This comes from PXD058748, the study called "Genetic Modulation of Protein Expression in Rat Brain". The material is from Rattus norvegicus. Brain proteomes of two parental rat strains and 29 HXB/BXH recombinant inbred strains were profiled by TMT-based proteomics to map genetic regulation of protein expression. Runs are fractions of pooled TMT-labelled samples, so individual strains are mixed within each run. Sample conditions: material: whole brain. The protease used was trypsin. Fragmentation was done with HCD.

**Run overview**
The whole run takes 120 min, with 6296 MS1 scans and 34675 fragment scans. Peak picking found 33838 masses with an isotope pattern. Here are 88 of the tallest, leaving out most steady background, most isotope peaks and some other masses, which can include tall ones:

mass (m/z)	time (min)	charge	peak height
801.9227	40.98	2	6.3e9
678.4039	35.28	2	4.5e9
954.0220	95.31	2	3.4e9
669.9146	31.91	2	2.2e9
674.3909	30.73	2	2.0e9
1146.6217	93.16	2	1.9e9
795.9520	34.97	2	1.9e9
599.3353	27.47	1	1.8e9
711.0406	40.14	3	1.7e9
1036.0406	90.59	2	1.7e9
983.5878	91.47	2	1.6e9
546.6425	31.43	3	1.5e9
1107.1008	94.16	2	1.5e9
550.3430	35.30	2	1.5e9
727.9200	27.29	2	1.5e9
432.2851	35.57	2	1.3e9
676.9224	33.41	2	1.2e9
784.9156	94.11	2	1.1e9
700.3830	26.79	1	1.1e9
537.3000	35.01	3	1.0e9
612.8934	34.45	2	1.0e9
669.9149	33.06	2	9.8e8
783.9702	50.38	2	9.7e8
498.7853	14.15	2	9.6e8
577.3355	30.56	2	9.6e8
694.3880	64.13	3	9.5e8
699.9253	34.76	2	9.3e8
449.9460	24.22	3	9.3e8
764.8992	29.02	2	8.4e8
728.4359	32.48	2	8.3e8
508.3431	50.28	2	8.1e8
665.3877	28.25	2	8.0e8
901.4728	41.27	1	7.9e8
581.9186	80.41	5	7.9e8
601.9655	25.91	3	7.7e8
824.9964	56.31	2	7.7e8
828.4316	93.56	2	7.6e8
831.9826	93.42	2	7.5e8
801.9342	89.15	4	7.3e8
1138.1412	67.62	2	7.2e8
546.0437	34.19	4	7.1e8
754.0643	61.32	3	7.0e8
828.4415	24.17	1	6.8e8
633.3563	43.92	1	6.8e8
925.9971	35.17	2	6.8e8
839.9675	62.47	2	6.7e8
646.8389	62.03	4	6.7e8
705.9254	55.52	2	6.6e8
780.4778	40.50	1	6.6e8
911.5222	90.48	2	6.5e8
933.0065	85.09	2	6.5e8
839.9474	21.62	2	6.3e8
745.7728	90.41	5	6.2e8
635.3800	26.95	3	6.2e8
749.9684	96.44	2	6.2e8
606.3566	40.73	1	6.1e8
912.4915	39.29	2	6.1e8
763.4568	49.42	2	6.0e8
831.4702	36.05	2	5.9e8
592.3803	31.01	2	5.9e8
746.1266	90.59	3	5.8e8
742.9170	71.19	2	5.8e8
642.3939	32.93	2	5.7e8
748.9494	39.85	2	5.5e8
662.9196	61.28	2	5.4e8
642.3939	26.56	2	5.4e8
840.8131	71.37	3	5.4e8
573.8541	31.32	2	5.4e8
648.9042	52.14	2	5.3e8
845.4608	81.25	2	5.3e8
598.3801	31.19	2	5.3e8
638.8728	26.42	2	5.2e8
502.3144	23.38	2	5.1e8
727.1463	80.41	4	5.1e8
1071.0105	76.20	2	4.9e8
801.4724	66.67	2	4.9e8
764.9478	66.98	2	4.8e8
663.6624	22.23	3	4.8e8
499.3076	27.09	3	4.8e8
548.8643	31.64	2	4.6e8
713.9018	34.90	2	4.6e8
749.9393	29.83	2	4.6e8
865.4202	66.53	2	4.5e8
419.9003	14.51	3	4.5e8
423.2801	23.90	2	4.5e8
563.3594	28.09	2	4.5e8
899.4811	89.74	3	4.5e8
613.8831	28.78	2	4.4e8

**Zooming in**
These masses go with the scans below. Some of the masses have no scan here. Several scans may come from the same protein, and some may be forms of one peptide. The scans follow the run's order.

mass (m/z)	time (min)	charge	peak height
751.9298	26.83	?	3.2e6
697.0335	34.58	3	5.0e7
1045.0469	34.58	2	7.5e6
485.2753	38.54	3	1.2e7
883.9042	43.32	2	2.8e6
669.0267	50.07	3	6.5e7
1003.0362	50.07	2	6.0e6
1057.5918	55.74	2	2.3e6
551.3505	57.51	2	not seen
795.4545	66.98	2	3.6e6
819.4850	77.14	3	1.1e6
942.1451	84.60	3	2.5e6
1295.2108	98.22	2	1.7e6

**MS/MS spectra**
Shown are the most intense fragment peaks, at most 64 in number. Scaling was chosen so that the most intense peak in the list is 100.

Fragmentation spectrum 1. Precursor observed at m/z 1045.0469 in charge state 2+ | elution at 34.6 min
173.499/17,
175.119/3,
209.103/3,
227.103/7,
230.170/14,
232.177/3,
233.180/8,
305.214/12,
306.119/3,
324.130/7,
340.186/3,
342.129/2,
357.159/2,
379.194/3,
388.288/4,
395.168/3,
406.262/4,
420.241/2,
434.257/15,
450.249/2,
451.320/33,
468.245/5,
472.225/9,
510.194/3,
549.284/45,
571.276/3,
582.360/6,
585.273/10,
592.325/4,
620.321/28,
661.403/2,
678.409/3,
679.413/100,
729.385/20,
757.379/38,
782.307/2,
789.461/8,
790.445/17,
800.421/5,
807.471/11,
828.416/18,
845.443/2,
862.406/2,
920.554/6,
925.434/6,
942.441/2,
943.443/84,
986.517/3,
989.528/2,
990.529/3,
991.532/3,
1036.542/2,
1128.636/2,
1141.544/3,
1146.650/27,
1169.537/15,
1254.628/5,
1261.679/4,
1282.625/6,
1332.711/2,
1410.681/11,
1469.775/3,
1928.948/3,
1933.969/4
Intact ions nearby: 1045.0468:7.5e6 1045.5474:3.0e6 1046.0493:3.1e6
Fragment annotation: {"451.320": "y1", "582.360": "y2", "679.413": "y3", "807.471": "y4", "920.554": "y5", "1146.650": "y7", "1261.679": "y8", "1332.711": "y9", "1469.775": "y10", "434.257": "b1", "549.284": "b2", "620.321": "b3", "757.379": "b4", "828.416": "b5", "943.443": "b6", "472.225": "b6++", "1169.537": "b8", "585.273": "b8++", "1282.625": "b9", "1410.681": "b10", "661.403": "y3-H2O", "789.461": "y4-H2O", "790.445": "y4-NH3", "1128.636": "y7-H2O", "925.434": "b6-H2O", "406.262": "a1", "592.325": "a3", "729.385": "a4", "800.421": "a5", "1141.544": "a8", "1254.628": "a9", "1036.542": "p-NH3++", "209.103": "int(AH)", "227.103": "int(PE)", "324.130": "int(DAH)", "340.186": "int(PEI)", "342.129": "int(DPE)", "357.159": "int(QPM)", "395.168": "int(DAHA)", "468.245": "int(PEIQ)", "305.214": "intact tag"}
Sequence: [TMTpro]-EDAHADPEIQPMK[TMTpro]
Match probability: 0.99
From: RCG62174, isoform CRA_b (rCG_62174, A6HBE8)

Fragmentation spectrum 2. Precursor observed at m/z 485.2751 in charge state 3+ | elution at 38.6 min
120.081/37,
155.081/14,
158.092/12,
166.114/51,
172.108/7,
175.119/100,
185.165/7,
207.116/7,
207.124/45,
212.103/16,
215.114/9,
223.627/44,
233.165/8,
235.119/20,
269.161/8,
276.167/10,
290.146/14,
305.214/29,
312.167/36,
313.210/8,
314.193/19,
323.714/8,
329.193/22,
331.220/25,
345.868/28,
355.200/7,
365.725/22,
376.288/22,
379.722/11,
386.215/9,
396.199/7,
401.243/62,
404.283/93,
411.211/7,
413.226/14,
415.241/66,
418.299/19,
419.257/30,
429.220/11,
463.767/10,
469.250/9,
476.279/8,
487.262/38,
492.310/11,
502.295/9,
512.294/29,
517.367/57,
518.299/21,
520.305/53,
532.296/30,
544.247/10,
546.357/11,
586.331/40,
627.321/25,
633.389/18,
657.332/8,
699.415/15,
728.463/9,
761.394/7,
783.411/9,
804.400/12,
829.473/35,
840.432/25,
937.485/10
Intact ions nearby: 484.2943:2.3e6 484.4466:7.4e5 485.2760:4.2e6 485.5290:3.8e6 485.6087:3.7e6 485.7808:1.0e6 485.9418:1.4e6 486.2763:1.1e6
Fragment annotation: {"175.119": "y1", "331.220": "y2", "166.114": "y2++", "223.627": "y3++", "419.257": "b1", "520.305": "b2", "633.389": "b3", "158.092": "y1-NH3", "313.210": "y2-H2O", "314.193": "y2-NH3", "429.220": "y3-NH3", "215.114": "y3-NH3++", "544.247": "y4-NH3", "657.332": "y5-NH3", "804.400": "y6-NH3", "502.295": "b2-H2O", "492.310": "a2", "120.081": "imm F", "305.214": "intact tag"}
Sequence: [TMTpro]-NTLFLDDRR
Match probability: 0.99
From: Acid ceramidase (Asah1, Q6P7S1)

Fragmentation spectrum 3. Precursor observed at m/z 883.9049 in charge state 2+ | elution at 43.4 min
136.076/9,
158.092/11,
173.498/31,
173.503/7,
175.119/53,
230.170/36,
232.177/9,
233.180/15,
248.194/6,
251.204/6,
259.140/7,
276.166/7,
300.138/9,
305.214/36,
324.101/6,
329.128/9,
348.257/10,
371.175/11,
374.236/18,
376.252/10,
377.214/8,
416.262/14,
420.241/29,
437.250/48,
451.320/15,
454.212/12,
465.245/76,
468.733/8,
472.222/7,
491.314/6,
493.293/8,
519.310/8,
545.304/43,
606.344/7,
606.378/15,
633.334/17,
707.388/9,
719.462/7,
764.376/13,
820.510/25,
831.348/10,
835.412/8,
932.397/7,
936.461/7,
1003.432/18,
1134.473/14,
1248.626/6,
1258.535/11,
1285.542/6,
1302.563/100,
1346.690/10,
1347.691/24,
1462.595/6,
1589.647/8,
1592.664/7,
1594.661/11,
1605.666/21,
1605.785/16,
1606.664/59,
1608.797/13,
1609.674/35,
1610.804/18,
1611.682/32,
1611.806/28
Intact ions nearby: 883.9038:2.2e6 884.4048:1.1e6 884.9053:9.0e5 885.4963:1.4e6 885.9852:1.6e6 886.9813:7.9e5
Fragment annotation: {"175.119": "y1", "276.166": "y2", "377.214": "y3", "831.348": "y6", "932.397": "y7", "1003.432": "y8", "1134.473": "y9", "1302.563": "y11", "465.245": "b1", "633.334": "b3", "764.376": "b4", "835.412": "b5", "936.461": "b6", "158.092": "y1-NH3", "259.140": "y2-NH3", "1285.542": "y11-NH3", "437.250": "a1", "300.138": "int(PAM)", "371.175": "int(PAMA)", "472.222": "int(PAMAT)", "136.076": "imm Y", "305.214": "intact tag"}
Sequence: [TMTpro]-C[Carbamidomethyl]PAMATYC[Carbamidomethyl]MTTR
Match probability: 0.99
From: Ly-6/neurotoxin-like protein 1 (Lynx1, D4A6F2)

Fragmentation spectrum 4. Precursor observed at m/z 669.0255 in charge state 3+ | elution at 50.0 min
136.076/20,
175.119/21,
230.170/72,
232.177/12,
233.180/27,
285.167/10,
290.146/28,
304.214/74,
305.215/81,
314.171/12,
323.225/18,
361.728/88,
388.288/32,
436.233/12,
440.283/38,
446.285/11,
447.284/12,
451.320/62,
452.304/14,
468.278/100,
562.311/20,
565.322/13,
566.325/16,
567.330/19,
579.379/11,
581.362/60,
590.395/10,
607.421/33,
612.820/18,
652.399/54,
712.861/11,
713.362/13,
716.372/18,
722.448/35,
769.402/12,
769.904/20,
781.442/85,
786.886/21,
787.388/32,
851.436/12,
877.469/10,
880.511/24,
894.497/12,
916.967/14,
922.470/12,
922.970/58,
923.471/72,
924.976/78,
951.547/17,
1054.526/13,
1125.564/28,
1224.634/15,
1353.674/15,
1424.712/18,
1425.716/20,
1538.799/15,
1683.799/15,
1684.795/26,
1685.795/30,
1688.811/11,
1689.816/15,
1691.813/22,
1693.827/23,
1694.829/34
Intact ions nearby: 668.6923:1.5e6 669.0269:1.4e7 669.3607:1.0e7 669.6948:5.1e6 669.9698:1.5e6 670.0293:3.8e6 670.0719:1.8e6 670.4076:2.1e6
Fragment annotation: {"451.320": "y1", "607.421": "y2", "304.214": "y2++", "722.448": "y3", "361.728": "y3++", "894.497": "y5", "1054.526": "y6", "1125.564": "y7", "1224.634": "y8", "612.820": "y8++", "1353.674": "y9", "1424.712": "y10", "712.861": "y10++", "769.402": "y11++", "468.278": "b1", "581.362": "b2", "652.399": "b3", "781.442": "b4", "880.511": "b5", "951.547": "b6", "590.395": "y2-NH3", "877.469": "y5-NH3", "440.283": "a1", "314.171": "int(LAE)", "136.076": "imm Y", "305.215": "intact tag", "713.362": "y10++ isotope", "769.904": "y11++ isotope", "1425.716": "y10 isotope"}
Sequence: [TMTpro]-YLAEVAC[Carbamidomethyl]GDDRK[TMTpro]
Match probability: 0.99
From: 14-3-3 protein theta (Ywhaq, P68255)

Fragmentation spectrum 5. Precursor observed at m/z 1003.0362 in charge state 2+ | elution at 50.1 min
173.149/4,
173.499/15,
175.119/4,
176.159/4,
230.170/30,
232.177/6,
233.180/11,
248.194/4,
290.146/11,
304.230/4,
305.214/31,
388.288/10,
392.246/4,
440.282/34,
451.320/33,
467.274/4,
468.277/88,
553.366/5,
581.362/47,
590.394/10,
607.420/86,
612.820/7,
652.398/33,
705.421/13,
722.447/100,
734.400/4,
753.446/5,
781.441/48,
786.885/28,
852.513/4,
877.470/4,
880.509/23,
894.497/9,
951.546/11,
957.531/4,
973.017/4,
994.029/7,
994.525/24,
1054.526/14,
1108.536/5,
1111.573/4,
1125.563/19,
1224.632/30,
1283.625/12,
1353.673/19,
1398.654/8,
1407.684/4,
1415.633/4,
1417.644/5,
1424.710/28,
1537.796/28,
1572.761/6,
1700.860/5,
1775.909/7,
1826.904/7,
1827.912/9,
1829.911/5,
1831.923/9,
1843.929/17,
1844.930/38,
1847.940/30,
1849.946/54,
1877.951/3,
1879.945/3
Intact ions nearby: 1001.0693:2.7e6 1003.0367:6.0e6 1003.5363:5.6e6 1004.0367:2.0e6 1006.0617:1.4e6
Same neutral mass as scan 4, at another charge and at about the same time. Shared peaks include scan 4's y3, y5, y6, y7, y8, y8++, y9 and y10.
Fragment annotation: {"451.320": "y1", "607.420": "y2", "722.447": "y3", "894.497": "y5", "1054.526": "y6", "1125.563": "y7", "1224.632": "y8", "612.820": "y8++", "1353.673": "y9", "1424.710": "y10", "1537.796": "y11", "468.277": "b1", "581.362": "b2", "652.398": "b3", "781.441": "b4", "880.509": "b5", "951.546": "b6", "1111.573": "b7", "1283.625": "b9", "1398.654": "b10", "590.394": "y2-NH3", "705.421": "y3-NH3", "877.470": "y5-NH3", "1108.536": "y7-NH3", "1407.684": "y10-NH3", "440.282": "a1", "553.366": "a2", "753.446": "a4", "852.513": "a5", "994.029": "p-H2O++", "994.525": "p-NH3++", "305.214": "intact tag"}
Sequence: [TMTpro]-YLAEVAC[Carbamidomethyl]GDDRK[TMTpro]
Match probability: 0.99
From: 14-3-3 protein theta (Ywhaq, P68255)

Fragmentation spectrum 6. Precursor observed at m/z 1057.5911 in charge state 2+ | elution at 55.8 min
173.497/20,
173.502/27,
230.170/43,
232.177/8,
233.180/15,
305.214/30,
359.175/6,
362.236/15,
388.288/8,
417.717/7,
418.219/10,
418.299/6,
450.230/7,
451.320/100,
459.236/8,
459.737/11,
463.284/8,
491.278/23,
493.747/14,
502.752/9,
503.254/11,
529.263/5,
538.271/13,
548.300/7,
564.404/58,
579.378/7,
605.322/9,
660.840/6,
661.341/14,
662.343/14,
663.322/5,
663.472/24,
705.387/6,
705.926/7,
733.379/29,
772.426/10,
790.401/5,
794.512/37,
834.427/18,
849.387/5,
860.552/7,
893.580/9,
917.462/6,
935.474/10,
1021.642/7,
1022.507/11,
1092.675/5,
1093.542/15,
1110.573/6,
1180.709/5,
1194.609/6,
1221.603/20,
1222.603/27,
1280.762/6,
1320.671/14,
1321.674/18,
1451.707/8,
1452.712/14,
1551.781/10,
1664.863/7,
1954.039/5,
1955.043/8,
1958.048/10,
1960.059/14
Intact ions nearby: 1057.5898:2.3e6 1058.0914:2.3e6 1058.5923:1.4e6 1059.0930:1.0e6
Fragment annotation: {"451.320": "y1", "564.404": "y2", "663.472": "y3", "794.512": "y4", "893.580": "y5", "1021.642": "y6", "1092.675": "y7", "1280.762": "y9", "362.236": "b1", "491.278": "b2", "548.300": "b3", "605.322": "b4", "662.343": "b5", "733.379": "b6", "834.427": "b7", "935.474": "b8", "1022.507": "b9", "1093.542": "b10", "1221.603": "b11", "1320.671": "b12", "1451.707": "b13", "917.462": "b8-H2O", "463.284": "a2", "705.387": "a6", "359.175": "int(QVM)", "305.214": "intact tag", "1222.603": "b11 isotope", "1321.674": "b12 isotope", "1452.712": "b13 isotope"}
Sequence: [TMTpro]-GEGGGATTSAQVMVIK[TMTpro]
Match probability: 0.99
From: Methyl-CpG-binding protein 2 (Mecp2, Q00566)

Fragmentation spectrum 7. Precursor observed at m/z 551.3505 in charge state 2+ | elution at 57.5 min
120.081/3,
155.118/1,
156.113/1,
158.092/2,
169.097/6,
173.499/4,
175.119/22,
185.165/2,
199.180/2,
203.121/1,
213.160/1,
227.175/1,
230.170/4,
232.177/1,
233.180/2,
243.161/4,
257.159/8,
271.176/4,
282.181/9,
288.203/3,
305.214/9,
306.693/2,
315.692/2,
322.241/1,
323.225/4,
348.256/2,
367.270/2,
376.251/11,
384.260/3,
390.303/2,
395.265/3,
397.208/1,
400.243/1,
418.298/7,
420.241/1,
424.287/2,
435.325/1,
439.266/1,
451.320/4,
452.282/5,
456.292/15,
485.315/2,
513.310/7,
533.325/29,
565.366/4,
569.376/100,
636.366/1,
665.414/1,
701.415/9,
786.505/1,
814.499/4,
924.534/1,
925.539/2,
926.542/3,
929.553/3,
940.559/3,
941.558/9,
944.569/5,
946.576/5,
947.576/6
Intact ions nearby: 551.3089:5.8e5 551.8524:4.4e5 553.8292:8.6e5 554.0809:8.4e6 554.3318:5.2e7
Fragment annotation: {"175.119": "y1", "288.203": "y2", "569.376": "y5", "418.298": "b1", "533.325": "b2", "701.415": "b4", "814.499": "b5", "158.092": "y1-NH3", "271.176": "y2-NH3", "384.260": "y3-NH3", "390.303": "a1", "786.505": "a5", "169.097": "int(PA)", "199.180": "int(LI-CO)", "227.175": "int(LI)", "282.181": "int(PAL)", "395.265": "int(PALI)", "397.208": "int(DPAL)", "305.214": "intact tag"}
Sequence: [TMTpro]-LDPALIR
Match probability: 0.60
Other possibilities: another sequence or form - 0.40

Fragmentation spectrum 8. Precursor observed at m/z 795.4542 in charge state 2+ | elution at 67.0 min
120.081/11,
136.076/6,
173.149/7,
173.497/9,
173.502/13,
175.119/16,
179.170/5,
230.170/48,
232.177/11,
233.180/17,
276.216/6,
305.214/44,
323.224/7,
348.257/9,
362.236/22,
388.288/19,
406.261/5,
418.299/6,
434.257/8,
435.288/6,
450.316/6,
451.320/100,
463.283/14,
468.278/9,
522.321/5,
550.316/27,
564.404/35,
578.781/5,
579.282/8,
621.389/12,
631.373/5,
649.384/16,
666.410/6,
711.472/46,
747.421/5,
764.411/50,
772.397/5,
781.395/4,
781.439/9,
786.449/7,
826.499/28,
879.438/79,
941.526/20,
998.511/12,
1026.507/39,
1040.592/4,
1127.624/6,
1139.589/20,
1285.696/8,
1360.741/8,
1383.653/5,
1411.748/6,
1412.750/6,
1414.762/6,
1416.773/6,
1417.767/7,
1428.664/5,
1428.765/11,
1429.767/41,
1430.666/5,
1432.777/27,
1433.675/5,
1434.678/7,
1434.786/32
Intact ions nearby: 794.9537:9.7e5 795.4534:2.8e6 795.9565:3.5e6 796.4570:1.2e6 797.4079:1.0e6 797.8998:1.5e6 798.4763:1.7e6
Fragment annotation: {"451.320": "y1", "564.404": "y2", "711.472": "y3", "826.499": "y4", "941.526": "y5", "1040.592": "y6", "1127.624": "y7", "362.236": "b1", "463.283": "b2", "550.316": "b3", "649.384": "b4", "764.411": "b5", "879.438": "b6", "1026.507": "b7", "1139.589": "b8", "631.373": "b4-H2O", "435.288": "a2", "522.321": "a3", "621.389": "a4", "998.511": "a7", "786.449": "p-H2O++", "120.081": "imm F", "305.214": "intact tag"}
Sequence: [TMTpro]-GTSVDDFLK[TMTpro]
Match probability: 0.99
From: RIMS-binding protein 2 (Rimbp2, Q9JIR1)

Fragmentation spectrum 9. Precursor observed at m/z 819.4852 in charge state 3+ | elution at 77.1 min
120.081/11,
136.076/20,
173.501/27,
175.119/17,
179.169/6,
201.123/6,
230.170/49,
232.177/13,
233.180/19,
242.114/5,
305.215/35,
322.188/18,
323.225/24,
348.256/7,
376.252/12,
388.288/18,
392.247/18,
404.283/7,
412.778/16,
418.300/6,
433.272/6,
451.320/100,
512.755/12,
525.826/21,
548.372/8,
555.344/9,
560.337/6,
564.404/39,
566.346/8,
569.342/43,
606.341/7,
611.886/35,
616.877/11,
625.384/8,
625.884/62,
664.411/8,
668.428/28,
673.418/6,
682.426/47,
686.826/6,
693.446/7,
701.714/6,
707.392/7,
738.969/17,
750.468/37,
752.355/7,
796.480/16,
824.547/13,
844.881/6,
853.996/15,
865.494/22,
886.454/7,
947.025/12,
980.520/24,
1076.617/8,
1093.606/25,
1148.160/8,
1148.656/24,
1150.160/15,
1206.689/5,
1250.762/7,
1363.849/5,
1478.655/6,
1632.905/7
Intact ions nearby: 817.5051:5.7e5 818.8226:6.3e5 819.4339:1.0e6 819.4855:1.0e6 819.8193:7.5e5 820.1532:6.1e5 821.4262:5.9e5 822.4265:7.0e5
Fragment annotation: {"451.320": "y1", "564.404": "y2", "693.446": "y3", "750.468": "y4", "865.494": "y5", "980.520": "y6", "1093.606": "y7", "1206.689": "y8", "1632.905": "y12", "392.247": "b1", "824.547": "b2", "412.778": "b2++", "525.826": "b4++", "569.342": "b5++", "1250.762": "b6", "625.884": "b6++", "1363.849": "b7", "682.426": "b7++", "738.969": "b8++", "796.480": "b9++", "853.996": "b10++", "947.025": "b12++", "560.337": "b5-H2O++", "616.877": "b6-H2O++", "673.418": "b7-H2O++", "201.123": "int(SL)", "305.215": "intact tag"}
Sequence: [TMTpro]-SK[TMTpro]PESLILDDGELK[TMTpro]
Match probability: 0.99
From: Unconventional myosin-IXa (Myo9a, Q9Z1N3)

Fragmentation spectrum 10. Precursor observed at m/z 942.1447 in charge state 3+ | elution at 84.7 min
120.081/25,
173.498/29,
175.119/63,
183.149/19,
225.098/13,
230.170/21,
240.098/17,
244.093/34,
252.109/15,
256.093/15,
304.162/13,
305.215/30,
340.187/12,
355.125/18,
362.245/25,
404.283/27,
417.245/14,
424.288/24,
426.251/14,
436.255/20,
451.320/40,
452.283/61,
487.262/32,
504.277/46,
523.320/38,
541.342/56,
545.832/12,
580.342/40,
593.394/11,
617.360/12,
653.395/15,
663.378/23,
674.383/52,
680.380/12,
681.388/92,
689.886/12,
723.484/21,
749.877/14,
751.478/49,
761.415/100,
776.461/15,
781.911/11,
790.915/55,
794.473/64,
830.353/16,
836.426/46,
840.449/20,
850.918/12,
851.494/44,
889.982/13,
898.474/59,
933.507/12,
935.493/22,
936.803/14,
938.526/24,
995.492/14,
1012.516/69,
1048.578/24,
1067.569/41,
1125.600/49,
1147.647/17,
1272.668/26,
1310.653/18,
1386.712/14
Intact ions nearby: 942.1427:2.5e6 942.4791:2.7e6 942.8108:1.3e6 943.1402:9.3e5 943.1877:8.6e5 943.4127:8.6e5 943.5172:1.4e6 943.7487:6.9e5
Fragment annotation: {"175.119": "y1", "304.162": "y2", "417.245": "y3", "504.277": "y4", "617.360": "y5", "674.383": "y6", "761.415": "y7", "898.474": "y8", "1012.516": "y9", "1125.600": "y10", "1272.668": "y11", "1386.712": "y12", "452.283": "b1", "523.320": "b2", "580.342": "b3", "681.388": "b4", "794.473": "b5", "851.494": "b6", "938.526": "b7", "1067.569": "b8", "1310.653": "b10", "995.492": "y9-NH3", "663.378": "b4-H2O", "776.461": "b5-H2O", "424.288": "a1", "653.395": "a4", "225.098": "int(HS)", "244.093": "int(QD)", "252.109": "int(NH)", "120.081": "imm F", "305.215": "intact tag"}
Sequence: [TMTpro]-FAGTLGSEQDQNFLNHSGISLER
Match probability: 0.99
From: RIMS-binding protein 2 (Rimbp2, Q9JIR1)

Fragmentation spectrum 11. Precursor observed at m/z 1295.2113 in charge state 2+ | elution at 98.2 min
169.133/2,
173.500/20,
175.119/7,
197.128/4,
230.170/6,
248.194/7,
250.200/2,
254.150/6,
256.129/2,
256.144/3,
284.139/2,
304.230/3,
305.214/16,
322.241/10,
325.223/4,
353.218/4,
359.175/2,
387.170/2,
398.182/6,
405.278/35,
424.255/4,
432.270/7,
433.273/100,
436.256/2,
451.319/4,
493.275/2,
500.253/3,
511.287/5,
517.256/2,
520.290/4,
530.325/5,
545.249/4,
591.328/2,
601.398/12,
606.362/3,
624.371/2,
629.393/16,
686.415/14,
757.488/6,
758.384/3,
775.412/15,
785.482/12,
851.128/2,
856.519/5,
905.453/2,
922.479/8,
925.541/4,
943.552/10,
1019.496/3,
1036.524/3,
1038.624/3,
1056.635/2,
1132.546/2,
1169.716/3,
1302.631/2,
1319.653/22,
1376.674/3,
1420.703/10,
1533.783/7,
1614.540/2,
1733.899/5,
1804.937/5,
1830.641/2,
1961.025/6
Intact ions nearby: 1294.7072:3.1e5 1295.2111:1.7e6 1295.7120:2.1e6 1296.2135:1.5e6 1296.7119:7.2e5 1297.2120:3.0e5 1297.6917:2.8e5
Fragment annotation: {"175.119": "y1", "520.290": "y4", "591.328": "y5", "775.412": "y7", "922.479": "y8", "1036.524": "y9", "1319.653": "y11", "1420.703": "y12", "1533.783": "y13", "1733.899": "y15", "1804.937": "y16", "1961.025": "y18", "433.273": "b1", "530.325": "b2", "629.393": "b3", "686.415": "b4", "785.482": "b5", "856.519": "b6", "943.552": "b7", "1056.635": "b8", "1169.716": "b9", "758.384": "y7-NH3", "905.453": "y8-NH3", "1019.496": "y9-NH3", "1302.631": "y11-NH3", "925.541": "b7-H2O", "1038.624": "b8-H2O", "405.278": "a1", "601.398": "a3", "757.488": "a5", "169.133": "int(PV-CO)", "197.128": "int(PV)", "254.150": "int(PVG)", "256.129": "int(PSA)", "256.144": "int(PW-CO)", "284.139": "int(PW)", "353.218": "int(PVGV)", "387.170": "int(PSAM)", "398.182": "int(PWN)", "424.255": "int(PVGVA)", "500.253": "int(PSAMI)", "511.287": "int(PVGVAS)", "545.249": "int(PWNF)", "305.214": "intact tag"}
Sequence: [TMTpro]-QPVGVASIITPWNFPSAMITR
Match probability: 0.99
From: Succinate-semialdehyde dehydrogenase, mitochondrial (Aldh5a1, P51650)

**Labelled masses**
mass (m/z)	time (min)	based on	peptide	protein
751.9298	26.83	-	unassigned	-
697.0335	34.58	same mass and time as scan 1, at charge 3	[TMTpro]-EDAHADPEIQPMK[TMTpro]	RCG62174, isoform CRA_b (A6HBE8)
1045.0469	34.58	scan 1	[TMTpro]-EDAHADPEIQPMK[TMTpro]	RCG62174, isoform CRA_b (A6HBE8)
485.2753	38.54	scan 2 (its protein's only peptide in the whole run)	[TMTpro]-NTLFLDDRR	Asah1 (rests on one peptide)
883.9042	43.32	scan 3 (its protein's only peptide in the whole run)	[TMTpro]-C[Carbamidomethyl]PAMATYC[Carbamidomethyl]MTTR	Lynx1 (rests on one peptide)
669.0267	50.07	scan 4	[TMTpro]-YLAEVAC[Carbamidomethyl]GDDRK[TMTpro]	Ywhaq
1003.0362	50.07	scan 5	[TMTpro]-YLAEVAC[Carbamidomethyl]GDDRK[TMTpro]	Ywhaq
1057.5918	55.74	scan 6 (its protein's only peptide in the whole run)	[TMTpro]-GEGGGATTSAQVMVIK[TMTpro]	Mecp2 (rests on one peptide)
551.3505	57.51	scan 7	[TMTpro]-LDPALIR (uncertain)	-
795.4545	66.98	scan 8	[TMTpro]-GTSVDDFLK[TMTpro]	Rimbp2
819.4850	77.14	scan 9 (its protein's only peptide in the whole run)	[TMTpro]-SK[TMTpro]PESLILDDGELK[TMTpro]	Myo9a (rests on one peptide)
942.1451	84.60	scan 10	[TMTpro]-FAGTLGSEQDQNFLNHSGISLER	Rimbp2
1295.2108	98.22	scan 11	[TMTpro]-QPVGVASIITPWNFPSAMITR	Aldh5a1

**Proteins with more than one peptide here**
- Scans 8 and 10: 2 peptides of RIMS-binding protein 2 (Rimbp2, Q9JIR1). These scans cover residues 236-258 and 716-724 of its 1049 residues.